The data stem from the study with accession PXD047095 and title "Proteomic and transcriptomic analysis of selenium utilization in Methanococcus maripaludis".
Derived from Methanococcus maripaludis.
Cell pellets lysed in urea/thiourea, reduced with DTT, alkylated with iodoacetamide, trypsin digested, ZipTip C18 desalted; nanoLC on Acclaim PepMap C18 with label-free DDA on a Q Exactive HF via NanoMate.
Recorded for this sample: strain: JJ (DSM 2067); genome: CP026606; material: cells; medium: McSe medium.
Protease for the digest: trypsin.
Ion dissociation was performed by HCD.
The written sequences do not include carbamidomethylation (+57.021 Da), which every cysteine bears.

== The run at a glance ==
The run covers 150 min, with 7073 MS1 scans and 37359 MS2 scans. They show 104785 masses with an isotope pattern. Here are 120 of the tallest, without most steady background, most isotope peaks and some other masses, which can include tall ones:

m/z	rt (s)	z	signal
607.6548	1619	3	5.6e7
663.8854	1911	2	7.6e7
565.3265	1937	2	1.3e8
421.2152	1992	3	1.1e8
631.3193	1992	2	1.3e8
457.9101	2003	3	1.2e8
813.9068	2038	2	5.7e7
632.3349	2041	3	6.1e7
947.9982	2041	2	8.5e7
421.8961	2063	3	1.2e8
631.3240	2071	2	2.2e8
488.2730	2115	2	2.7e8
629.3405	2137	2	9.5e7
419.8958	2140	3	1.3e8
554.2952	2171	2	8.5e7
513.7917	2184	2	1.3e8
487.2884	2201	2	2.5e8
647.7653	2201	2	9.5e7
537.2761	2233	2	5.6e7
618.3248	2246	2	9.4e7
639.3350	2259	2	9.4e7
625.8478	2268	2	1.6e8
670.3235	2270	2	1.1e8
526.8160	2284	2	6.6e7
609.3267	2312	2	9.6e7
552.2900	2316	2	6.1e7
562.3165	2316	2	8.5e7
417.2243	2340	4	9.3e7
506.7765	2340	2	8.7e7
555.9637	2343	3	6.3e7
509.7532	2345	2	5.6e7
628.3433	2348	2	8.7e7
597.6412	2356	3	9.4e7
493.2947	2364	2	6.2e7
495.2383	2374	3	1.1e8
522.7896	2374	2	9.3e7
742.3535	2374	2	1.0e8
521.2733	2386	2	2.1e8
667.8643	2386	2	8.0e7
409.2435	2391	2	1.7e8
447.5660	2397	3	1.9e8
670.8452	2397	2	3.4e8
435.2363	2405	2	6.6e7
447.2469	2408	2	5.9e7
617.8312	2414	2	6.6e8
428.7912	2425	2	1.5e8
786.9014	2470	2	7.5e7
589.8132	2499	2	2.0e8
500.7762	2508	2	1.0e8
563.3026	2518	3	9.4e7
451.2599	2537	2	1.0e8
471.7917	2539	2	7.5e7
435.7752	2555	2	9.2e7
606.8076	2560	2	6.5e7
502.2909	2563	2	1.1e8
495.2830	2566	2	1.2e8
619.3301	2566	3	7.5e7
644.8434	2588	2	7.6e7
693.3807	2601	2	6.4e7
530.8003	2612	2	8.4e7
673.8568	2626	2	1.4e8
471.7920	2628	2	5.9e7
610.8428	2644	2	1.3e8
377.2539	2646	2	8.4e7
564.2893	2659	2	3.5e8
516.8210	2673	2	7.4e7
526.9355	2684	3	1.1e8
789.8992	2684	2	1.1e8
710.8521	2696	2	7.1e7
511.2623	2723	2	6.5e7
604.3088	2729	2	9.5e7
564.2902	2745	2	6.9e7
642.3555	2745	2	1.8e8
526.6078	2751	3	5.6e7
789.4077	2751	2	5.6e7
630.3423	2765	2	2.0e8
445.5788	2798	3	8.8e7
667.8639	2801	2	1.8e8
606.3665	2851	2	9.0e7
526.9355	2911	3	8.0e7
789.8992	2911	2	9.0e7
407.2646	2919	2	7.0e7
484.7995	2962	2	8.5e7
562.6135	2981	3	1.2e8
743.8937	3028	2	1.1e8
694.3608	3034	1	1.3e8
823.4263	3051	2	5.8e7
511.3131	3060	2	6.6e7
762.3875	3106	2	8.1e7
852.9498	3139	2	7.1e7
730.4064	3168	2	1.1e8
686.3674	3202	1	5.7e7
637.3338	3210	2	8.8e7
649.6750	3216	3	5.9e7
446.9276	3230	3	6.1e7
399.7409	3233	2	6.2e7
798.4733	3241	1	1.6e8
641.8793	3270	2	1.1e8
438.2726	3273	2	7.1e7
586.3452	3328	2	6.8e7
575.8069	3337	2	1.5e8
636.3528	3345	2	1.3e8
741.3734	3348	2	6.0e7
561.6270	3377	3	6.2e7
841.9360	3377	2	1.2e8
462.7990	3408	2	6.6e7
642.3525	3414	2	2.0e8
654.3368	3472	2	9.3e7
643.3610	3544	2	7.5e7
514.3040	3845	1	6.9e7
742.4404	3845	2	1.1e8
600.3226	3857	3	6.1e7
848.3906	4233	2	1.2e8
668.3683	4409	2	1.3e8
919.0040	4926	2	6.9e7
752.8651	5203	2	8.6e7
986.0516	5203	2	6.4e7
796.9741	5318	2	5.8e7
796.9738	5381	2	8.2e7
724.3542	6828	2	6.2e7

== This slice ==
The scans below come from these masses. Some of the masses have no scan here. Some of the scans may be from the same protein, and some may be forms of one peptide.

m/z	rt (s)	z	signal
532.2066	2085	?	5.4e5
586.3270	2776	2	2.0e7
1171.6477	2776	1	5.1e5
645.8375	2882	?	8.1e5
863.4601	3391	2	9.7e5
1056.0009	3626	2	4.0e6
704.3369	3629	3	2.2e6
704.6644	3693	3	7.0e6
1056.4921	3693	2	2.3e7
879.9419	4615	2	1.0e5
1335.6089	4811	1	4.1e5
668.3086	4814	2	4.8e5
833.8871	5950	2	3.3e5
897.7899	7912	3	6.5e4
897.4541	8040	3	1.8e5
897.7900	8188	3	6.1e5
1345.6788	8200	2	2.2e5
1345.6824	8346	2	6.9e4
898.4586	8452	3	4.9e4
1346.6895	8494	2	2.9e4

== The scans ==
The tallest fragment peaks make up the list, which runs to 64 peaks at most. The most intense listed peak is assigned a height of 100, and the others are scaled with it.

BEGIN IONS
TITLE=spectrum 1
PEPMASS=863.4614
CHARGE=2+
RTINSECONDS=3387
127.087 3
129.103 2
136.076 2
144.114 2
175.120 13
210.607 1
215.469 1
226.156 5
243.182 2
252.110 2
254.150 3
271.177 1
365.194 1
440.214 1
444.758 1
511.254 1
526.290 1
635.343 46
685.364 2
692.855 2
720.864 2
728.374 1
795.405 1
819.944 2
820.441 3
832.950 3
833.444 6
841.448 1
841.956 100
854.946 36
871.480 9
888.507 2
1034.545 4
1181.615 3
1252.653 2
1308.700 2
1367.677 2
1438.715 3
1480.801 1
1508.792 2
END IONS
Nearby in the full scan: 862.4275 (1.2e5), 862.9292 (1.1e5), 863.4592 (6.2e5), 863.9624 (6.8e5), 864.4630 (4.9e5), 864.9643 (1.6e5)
Leading candidate: K[Carbamyl]VADAFYPRPVTYR
Confidence: unlikely, 25%
Other candidates: [Carbamyl]-KVADAFYPRPVTYR (unlikely, 15%); something unlisted (possible, 60%)
The fragments leave the site open.
Source protein: Phosphoenolpyruvate synthase (HNP85_000802, A0A7J9P402), if the peptide is right
Peak identities, taking the likeliest candidate: y1 175.120, y7 888.507, y7^2 444.758, y8^2 526.290, y11^2 692.855, y12^2 728.374, b2 271.177, y7-NH3 871.480, y8-NH3 1034.545, y9-NH3 1181.615, y10-NH3 1252.653, y11-NH3 1367.677, y12-NH3 1438.715, b2-NH3 254.150, b4-NH3 440.214, b5-NH3 511.254, a1 144.114, a2 243.182, precursor-NH3^2 854.946, immonium Y 136.076

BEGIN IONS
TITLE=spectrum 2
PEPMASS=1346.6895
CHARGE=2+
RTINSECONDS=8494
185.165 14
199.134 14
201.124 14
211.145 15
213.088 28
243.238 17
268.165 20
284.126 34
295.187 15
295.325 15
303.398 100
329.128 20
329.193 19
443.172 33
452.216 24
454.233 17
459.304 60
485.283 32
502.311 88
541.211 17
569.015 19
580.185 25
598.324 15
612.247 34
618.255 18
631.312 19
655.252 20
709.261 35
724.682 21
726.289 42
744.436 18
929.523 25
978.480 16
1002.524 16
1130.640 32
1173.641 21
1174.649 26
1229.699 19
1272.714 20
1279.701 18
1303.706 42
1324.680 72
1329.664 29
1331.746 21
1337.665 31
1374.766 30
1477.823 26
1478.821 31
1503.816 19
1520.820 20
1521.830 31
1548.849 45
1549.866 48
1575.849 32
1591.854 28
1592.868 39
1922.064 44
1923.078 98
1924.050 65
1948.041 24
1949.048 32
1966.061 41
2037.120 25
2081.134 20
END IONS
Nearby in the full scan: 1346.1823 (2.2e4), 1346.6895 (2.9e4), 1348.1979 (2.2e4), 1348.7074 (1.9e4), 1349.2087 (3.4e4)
Leading candidate: APDPACNPYLAFTVM[Oxidation]LAAGLDGVRR as its M+1 isotope
Confidence: probable, 85%
Other candidates: something unlisted (unlikely, 15%)
Source protein: a variant or close relative of Glutamine synthetase (glnA, O59648)
Peak identities: y11 1174.649, y13 1374.766, y14 1521.830, y15 1592.868, y18 1966.061, b3 284.126, b5 452.216, b6 612.247, b7 726.289, y14-H2O 1503.816, y15-NH3 1575.849, y18-H2O 1948.041, y18-NH3 1949.048, b7-NH3 709.261, precursor-NH3^2 1337.665, internal PAC 329.128, internal PACN 443.172, internal PDPAC 541.211, internal PDPACN 655.252

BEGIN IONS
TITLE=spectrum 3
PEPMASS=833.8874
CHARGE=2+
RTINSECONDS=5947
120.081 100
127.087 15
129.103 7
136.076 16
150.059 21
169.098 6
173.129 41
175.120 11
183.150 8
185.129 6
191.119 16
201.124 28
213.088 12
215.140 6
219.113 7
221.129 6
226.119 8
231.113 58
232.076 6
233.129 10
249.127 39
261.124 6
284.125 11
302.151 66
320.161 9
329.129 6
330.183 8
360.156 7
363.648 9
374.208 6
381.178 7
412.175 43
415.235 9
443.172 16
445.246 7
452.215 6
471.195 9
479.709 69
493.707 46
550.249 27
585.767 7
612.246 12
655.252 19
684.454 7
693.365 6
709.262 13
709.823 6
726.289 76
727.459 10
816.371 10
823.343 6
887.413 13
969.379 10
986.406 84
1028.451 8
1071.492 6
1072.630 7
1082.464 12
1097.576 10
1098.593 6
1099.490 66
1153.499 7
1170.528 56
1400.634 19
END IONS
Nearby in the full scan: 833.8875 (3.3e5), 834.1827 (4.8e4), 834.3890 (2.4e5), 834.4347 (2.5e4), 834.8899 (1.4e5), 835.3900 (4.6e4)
Leading candidate: APDPACNPYLAFTVM
Confidence: probable, 90%
Other candidates: PADPACNPYLAFTVM (unlikely, 5%)
These differ by one swap of neighbours.
Source protein: Glutamine synthetase (glnA, O59648)
Peak identities, taking the likeliest candidate: y1 150.059, y2 249.127, b2 169.098, b3 284.125, b4 381.178, b5 452.215, b6 612.246, b7 726.289, b8 823.343, b9 986.406, b10 1099.490, b11 1170.528, b7-NH3 709.262, b9-NH3 969.379, b10-NH3 1082.464, b11-NH3 1153.499, b13-H2O 1400.634, a10 1071.492, internal TV-CO 173.129, internal LA 185.129, internal AF-CO 191.119, internal TV 201.124, internal PD 213.088, internal AF 219.113, internal AC 232.076, internal PY-CO 233.129, internal PY 261.124, internal AFT-H2O 302.151, internal AFT 320.161, internal PAC 329.129, internal PYL 374.208, internal PACN 443.172, internal PYLA 445.246, internal PDPACN 655.252, internal PYLAFT 693.365, immonium F 120.081, immonium Y 136.076

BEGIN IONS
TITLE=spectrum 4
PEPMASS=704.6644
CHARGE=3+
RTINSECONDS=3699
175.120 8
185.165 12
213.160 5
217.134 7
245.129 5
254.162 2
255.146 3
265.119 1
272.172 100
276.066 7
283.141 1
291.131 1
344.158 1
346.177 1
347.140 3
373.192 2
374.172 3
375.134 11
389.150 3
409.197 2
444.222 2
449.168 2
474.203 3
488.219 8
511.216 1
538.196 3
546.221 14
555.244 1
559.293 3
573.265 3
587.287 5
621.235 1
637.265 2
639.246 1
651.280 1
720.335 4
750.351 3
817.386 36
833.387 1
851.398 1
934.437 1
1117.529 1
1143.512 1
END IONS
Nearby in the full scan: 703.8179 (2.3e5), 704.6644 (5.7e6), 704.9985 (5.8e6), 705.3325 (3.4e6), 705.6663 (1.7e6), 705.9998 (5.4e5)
Leading candidate: unknown

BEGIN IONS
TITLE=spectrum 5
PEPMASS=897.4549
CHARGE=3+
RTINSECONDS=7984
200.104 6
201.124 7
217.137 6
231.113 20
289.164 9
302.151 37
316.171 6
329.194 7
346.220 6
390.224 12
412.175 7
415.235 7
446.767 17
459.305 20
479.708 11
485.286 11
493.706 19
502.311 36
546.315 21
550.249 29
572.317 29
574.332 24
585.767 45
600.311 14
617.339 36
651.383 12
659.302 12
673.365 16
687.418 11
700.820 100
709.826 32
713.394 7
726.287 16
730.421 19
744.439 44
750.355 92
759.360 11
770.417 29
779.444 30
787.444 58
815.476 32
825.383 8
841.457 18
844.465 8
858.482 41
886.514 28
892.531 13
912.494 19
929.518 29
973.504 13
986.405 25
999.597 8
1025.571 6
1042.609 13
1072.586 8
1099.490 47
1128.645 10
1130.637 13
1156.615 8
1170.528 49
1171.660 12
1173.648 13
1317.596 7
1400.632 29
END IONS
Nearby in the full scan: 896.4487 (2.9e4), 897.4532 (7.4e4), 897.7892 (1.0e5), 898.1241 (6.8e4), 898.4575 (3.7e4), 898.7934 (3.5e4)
Against scan 3, the neutral mass is about 1023.58 Da heavier. The peaks in common include that scan's b7, b9, b10 and b11. Moved by the same mass: scan 3's y1 to 1173.648 (y11 here).
Leading candidate: APDPACNPYLAFTVMLAAGLDGVK[Carbamyl]R
Confidence: probable, 90%
Source protein: Glutamine synthetase (glnA, O59648)
Peak identities: y2 346.220, y4 502.311, y5 617.339, y6 730.421, y7 787.444, y8 858.482, y9 929.518, y10 1042.609, y11 1173.648, b7 726.287, b9 986.405, b10 1099.490, b11 1170.528, b12 1317.596, y2-NH3 329.194, y4-NH3 485.286, y5-NH3 600.311, y6-NH3 713.394, y7-NH3 770.417, y8-NH3 841.457, y9-NH3 912.494, y10-NH3 1025.571, y11-NH3 1156.615, y16-NH3^2 844.465, b13-H2O 1400.632, internal AAG 200.104, internal MLA 316.171, internal VMLA 415.235

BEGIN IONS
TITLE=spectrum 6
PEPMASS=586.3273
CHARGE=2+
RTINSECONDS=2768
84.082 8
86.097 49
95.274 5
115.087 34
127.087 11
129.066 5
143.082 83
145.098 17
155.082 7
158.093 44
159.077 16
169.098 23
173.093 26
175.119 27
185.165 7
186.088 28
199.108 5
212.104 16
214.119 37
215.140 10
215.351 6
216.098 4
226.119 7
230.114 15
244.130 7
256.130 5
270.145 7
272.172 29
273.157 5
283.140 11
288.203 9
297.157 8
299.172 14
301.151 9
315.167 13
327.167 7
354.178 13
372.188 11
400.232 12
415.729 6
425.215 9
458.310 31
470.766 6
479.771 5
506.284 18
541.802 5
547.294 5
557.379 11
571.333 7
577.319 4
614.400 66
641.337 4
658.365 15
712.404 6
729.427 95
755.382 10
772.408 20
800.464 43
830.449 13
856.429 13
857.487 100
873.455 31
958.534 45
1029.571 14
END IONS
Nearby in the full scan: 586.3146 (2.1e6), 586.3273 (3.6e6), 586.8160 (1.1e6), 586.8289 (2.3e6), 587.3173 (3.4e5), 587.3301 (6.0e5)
Leading candidate: AAATGADGVGLLR
Confidence: confident, 99%
Source protein: Phosphoenolpyruvate synthase (HNP85_000802, A0A7J9P402)
Peak identities: y1 175.119, y2 288.203, y4 458.310, y5 557.379, y6 614.400, y7 729.427, y8 800.464, y9 857.487, y10 958.534, y10^2 479.771, y11 1029.571, b2 143.082, b3 214.119, b4 315.167, b5 372.188, y1-NH3 158.093, y7-NH3 712.404, y10-H2O^2 470.766, y11-H2O^2 506.284, y12-H2O^2 541.802, b4-H2O 297.157, b5-H2O 354.178, b6-H2O 425.215, a2 115.087, precursor-H2O^2 577.319, internal GA 129.066, internal AT-CO 145.098, internal AT-H2O 155.082, internal TG 159.077, internal AT 173.093, internal ATG-H2O 212.104, internal AAT-H2O 226.119, internal ATG 230.114, internal AAT 244.130, internal AATG 301.151, immonium L/I 86.097

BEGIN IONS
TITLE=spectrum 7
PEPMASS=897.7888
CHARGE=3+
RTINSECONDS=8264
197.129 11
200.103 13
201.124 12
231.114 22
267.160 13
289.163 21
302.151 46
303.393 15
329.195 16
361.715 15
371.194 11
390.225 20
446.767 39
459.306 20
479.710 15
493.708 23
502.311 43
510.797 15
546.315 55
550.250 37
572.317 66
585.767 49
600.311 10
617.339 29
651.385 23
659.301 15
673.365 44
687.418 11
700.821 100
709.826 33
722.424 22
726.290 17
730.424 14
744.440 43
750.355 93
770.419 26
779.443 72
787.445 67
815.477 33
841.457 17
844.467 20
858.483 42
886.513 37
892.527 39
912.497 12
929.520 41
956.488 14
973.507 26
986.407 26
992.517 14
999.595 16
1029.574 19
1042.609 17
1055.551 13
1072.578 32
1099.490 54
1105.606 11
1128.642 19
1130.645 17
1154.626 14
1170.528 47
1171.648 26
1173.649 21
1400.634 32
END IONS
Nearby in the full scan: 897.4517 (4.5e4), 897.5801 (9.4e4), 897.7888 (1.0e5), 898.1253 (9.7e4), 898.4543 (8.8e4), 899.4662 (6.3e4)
Leading candidate: APDPACNPYLAFTVM[Oxidation]LAAGLDGVRR
Confidence: unlikely, 35%
Other candidates: something unlisted (likely, 65%)
Source protein: a variant or close relative of Glutamine synthetase (glnA, O59648), if the peptide is right
Peak identities: b7 726.290, b9 986.407, b10 1099.490, b11 1170.528, y16-H2O^2 844.467, b13-H2O 1400.634

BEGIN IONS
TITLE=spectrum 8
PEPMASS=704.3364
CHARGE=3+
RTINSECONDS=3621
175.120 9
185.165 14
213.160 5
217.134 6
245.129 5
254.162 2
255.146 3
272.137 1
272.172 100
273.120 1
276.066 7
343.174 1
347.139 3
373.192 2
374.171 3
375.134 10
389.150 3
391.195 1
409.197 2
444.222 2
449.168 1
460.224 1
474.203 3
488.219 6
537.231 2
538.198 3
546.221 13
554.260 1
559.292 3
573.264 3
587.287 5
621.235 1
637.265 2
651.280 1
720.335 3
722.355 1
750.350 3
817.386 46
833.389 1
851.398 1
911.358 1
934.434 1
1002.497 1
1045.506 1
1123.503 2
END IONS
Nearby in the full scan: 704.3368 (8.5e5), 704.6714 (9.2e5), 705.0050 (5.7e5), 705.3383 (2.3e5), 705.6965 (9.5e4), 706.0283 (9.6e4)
Leading candidate: VICDVYTTNGK[Carbamyl]PFEGDPR
Confidence: probable, 90%
Source protein: Glutamine synthetase (glnA, O59648)
Peak identities: y1 175.120, y2 272.172, y4 444.222, y5 573.264, y6 720.335, y7 817.386, y7^2 409.197, y9 1045.506, b2 213.160, b3 373.192, b4 488.219, b5 587.287, b6 750.350, b7 851.398, b10 1123.503, y2-H2O 254.162, y2-NH3 255.146, b7-H2O 833.389, b8-H2O 934.434, a2 185.165, a4 460.224, a5 559.292, a6 722.355, internal PF-CO 217.134, internal PF 245.129, internal TNG 273.120, internal CD 276.066, internal NGK[Carbamyl] 343.174, internal PFE 374.171, internal CDV 375.134, internal ICD 389.150, internal FEGD 449.168, internal CDVY 538.198, internal PFEGD 546.221

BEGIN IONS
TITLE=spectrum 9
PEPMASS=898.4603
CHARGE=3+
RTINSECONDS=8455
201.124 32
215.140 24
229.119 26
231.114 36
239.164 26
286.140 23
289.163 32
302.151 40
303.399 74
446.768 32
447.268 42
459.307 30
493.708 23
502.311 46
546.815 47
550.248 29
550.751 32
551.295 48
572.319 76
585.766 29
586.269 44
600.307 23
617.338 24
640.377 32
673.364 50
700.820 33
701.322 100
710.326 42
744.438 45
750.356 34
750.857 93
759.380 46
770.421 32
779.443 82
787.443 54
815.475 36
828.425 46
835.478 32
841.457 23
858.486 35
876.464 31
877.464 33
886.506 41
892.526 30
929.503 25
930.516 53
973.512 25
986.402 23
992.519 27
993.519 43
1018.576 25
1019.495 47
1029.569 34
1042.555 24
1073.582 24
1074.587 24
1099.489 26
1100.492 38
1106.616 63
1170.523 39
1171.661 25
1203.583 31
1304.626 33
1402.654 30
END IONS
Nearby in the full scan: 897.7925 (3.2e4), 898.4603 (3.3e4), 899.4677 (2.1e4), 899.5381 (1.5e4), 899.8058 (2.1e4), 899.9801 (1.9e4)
Leading candidate: APDPACNPYLAFTVM[Oxidation]LAAGLDGVRR as its M+2 isotope
Confidence: possible, 40%
Other candidates: something unlisted (possible, 60%)
Source protein: a variant or close relative of Glutamine synthetase (glnA, O59648), if the peptide is right
Peak identities: b9 986.402, b10 1099.489, b11 1170.523, b10 M+1 1100.492

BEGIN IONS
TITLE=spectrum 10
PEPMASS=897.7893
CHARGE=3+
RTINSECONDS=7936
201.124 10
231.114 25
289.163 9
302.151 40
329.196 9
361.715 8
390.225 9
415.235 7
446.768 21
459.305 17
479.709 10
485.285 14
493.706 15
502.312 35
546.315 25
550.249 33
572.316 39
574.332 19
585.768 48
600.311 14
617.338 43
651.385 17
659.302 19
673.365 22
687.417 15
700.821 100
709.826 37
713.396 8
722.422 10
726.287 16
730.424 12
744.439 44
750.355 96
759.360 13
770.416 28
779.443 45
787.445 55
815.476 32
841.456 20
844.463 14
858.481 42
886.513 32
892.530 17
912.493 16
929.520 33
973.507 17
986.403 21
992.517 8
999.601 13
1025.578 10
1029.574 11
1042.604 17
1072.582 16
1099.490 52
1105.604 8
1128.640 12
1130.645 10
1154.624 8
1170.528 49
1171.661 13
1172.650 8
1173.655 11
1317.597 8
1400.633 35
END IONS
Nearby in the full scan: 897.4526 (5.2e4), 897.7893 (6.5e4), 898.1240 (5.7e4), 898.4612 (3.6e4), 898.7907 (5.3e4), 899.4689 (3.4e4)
Leading candidate: APDPACNPYLAFTVM[Oxidation]LAAGLDGVRR
Confidence: unlikely, 30%
Other candidates: something unlisted (likely, 70%)
Source protein: a variant or close relative of Glutamine synthetase (glnA, O59648), if the peptide is right
Peak identities: b7 726.287, b9 986.403, b10 1099.490, b11 1170.528, b12 1317.597, y16-H2O^2 844.463, b13-H2O 1400.633

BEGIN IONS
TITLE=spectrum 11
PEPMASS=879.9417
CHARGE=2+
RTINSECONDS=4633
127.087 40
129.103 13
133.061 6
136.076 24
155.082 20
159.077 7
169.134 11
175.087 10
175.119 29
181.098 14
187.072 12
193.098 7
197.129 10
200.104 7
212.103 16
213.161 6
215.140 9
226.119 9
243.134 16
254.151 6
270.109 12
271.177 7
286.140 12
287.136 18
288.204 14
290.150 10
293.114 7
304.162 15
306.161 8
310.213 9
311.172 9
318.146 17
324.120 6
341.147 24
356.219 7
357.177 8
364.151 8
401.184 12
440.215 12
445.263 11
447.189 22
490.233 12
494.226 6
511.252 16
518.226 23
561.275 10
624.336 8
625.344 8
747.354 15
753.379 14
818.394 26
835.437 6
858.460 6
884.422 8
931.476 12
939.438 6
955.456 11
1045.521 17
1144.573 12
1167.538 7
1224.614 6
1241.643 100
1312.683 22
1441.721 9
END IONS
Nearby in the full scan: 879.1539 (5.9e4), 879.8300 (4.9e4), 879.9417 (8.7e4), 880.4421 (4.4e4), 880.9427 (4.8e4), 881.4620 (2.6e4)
Leading candidate: PGYEAPVNIAWANSNR
Confidence: probable, 90%
Source protein: Glutamine synthetase (glnA, O59648)
Peak identities: y1 175.119, y4 490.233, y5 561.275, y6 747.354, y7 818.394, y8 931.476, y9 1045.521, y11 1241.643, y12 1312.683, y13 1441.721, b2 155.082, b3 318.146, b4 447.189, b5 518.226, y11-NH3 1224.614, a2 127.087, a3 290.150, internal PV-CO 169.134, internal PV 197.129, internal YE 293.114, internal PVN 311.172, internal YEA 364.151, immonium Y 136.076

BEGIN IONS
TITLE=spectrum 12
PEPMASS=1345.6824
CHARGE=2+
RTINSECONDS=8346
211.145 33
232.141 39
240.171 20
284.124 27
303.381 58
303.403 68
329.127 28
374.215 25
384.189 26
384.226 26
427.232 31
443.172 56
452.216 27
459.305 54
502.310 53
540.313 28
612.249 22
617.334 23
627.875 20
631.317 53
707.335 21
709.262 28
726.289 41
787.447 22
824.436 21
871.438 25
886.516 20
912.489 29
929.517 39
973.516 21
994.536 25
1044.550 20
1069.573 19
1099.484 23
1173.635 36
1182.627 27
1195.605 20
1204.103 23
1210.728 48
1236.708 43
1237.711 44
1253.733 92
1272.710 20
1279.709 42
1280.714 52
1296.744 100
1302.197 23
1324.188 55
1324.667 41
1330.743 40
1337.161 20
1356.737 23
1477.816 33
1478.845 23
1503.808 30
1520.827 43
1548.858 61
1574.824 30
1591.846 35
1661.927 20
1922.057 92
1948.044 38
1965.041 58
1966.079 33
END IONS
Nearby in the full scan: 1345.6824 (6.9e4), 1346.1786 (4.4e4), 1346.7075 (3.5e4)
The same neutral mass as scan 5, at another charge, but 6 min later. Recurring here: that scan's b7, b10, y4, y5, y7, y9 and y11.
Leading candidate: APDPACNPYLAFTVMLAAGLDGVK[Carbamyl]R
Confidence: likely, 75%
Other candidates: something unlisted (unlikely, 25%)
Source protein: Glutamine synthetase (glnA, O59648), if the peptide is right
Peak identities: y4 502.310, y5 617.334, y7 787.447, y9 929.517, y11 1173.635, y12 1272.710, y14 1520.827, y15 1591.846, y18 1965.041, y22^2 1204.103, b3 284.124, b5 452.216, b6 612.249, b7 726.289, b10 1099.484, y9-NH3 912.489, y13-NH3 1356.737, y14-NH3 1503.808, y15-NH3 1574.824, y18-NH3 1948.044, y22-NH3^2 1195.605, b7-NH3 709.262, precursor-NH3^2 1337.161, internal PAC 329.127, internal PACN 443.172

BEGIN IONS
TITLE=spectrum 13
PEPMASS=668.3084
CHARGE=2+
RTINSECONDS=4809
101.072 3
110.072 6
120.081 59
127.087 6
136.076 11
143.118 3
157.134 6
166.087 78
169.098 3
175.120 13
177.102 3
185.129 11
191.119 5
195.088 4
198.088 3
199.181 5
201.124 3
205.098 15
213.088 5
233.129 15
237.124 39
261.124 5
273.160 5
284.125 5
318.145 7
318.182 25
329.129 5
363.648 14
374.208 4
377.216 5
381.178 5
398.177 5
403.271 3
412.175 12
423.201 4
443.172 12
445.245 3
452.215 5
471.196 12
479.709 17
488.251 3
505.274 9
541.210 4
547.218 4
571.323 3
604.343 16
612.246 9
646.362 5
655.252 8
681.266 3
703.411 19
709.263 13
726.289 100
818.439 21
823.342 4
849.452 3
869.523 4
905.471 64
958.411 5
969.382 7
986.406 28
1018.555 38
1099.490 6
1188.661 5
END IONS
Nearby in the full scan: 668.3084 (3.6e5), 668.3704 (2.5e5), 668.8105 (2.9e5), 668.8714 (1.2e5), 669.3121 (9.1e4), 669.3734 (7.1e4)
Against scan 3, this peptide measures about 331.16 Da lighter. The peaks in common include that scan's b3, b4, b5, b6, b7, b8, b9 and b10.
Leading candidate: APDPACNPYLAF
Confidence: confident, 99%
Source protein: Glutamine synthetase (glnA, O59648)
Peak identities: y1 166.087, y2 237.124, b2 169.098, b3 284.125, b4 381.178, b5 452.215, b6 612.246, b7 726.289, b8 823.342, b9 986.406, b10 1099.490, b7-NH3 709.263, b9-NH3 969.382, a9 958.411, internal LA-CO 157.134, internal LA 185.129, internal PD 213.088, internal PY-CO 233.129, internal PY 261.124, internal PAC 329.129, internal PYL 374.208, internal PACN 443.172, internal PYLA 445.245, internal NPYL 488.251, internal PDPAC 541.210, internal PDPACN 655.252, immonium F 120.081, immonium Y 136.076

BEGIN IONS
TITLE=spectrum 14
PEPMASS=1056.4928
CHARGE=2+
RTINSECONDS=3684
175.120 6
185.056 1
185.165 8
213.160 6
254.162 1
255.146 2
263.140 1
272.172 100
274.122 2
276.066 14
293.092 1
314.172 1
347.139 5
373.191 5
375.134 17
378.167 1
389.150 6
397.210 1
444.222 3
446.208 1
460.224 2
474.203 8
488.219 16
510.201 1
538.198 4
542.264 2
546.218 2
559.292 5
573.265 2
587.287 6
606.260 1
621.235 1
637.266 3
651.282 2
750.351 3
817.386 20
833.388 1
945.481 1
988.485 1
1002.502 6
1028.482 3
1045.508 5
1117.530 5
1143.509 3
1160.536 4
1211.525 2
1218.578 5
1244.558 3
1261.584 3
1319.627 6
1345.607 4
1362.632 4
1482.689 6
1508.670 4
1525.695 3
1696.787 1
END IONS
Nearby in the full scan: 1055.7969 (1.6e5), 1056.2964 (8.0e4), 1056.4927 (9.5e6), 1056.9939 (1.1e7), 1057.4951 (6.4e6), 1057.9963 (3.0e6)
Leading candidate: no reliable match

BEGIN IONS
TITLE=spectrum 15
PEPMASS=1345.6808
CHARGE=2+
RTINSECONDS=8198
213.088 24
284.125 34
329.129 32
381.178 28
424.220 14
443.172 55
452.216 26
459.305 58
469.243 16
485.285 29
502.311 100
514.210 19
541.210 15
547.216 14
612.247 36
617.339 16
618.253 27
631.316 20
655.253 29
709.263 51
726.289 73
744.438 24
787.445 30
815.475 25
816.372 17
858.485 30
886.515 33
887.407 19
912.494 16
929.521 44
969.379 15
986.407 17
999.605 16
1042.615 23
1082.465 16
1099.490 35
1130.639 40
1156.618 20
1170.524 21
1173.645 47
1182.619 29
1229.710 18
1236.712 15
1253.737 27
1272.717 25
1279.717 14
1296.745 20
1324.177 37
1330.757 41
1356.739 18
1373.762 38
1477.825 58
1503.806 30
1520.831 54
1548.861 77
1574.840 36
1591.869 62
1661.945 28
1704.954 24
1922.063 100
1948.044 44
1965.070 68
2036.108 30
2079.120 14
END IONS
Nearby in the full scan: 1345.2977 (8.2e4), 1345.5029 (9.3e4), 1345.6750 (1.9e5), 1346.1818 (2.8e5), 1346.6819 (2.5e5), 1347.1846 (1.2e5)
Same neutral mass as scan 5, at another charge, but 4 min later. Shared peaks include scan 5's b10, b11, y4, y5, y7, y8, y9 and y11.
Leading candidate: APDPACNPYLAFTVMLAAGLDGVK[Carbamyl]R
Confidence: probable, 85%
Other candidates: something unlisted (unlikely, 15%)
Source protein: Glutamine synthetase (glnA, O59648)
Peak identities: y4 502.311, y5 617.339, y7 787.445, y8 858.485, y9 929.521, y11 1173.645, y12 1272.717, y13 1373.762, y14 1520.831, y15 1591.869, y16 1704.954, y18 1965.070, y19 2079.120, b3 284.125, b4 381.178, b5 452.216, b6 612.247, b7 726.289, b9 986.407, b10 1099.490, b11 1170.524, y4-NH3 485.285, y9-NH3 912.494, y11-NH3 1156.618, y13-NH3 1356.739, y14-NH3 1503.806, y15-NH3 1574.840, y18-NH3 1948.044, b7-NH3 709.263, b9-NH3 969.379, b10-NH3 1082.465, a5 424.220, internal PD 213.088, internal PAC 329.129, internal PACN 443.172, internal PDPAC 541.210, internal PDPACN 655.253

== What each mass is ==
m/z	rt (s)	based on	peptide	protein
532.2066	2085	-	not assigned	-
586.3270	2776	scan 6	AAATGADGVGLLR	Phosphoenolpyruvate synthase (A0A7J9P402)
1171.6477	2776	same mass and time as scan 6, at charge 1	AAATGADGVGLLR	Phosphoenolpyruvate synthase (A0A7J9P402)
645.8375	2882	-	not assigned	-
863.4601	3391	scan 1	K[Carbamyl]VADAFYPRPVTYR (only a guess)	Phosphoenolpyruvate synthase (A0A7J9P402), if the peptide is right
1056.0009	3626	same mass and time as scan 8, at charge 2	VICDVYTTNGK[Carbamyl]PFEGDPR	glnA
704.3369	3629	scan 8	VICDVYTTNGK[Carbamyl]PFEGDPR	glnA
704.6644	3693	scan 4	not assigned	-
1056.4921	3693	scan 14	not assigned	-
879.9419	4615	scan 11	PGYEAPVNIAWANSNR	glnA
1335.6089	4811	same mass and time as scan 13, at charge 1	APDPACNPYLAF	glnA
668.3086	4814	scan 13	APDPACNPYLAF	glnA
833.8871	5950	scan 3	APDPACNPYLAFTVM	glnA
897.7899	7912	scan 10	APDPACNPYLAFTVM[Oxidation]LAAGLDGVRR (only a guess)	a variant or close relative of glnA, if the peptide is right
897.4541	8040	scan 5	APDPACNPYLAFTVMLAAGLDGVK[Carbamyl]R	glnA
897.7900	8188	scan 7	APDPACNPYLAFTVM[Oxidation]LAAGLDGVRR (only a guess)	a variant or close relative of glnA, if the peptide is right
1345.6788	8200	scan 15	APDPACNPYLAFTVMLAAGLDGVK[Carbamyl]R	glnA
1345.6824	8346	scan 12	APDPACNPYLAFTVMLAAGLDGVK[Carbamyl]R (uncertain)	glnA, if the peptide is right
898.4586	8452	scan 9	APDPACNPYLAFTVM[Oxidation]LAAGLDGVRR as its M+2 isotope (only a guess)	a variant or close relative of glnA, if the peptide is right
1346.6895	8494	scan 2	APDPACNPYLAFTVM[Oxidation]LAAGLDGVRR as its M+1 isotope	a variant or close relative of glnA

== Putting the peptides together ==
- Scans 2, 3, 5, 8, 11, 13 and 15: 6 peptides of Glutamine synthetase (glnA, O59648) or of its close relatives. Scans 7, 9, 10 and 12 may belong here too.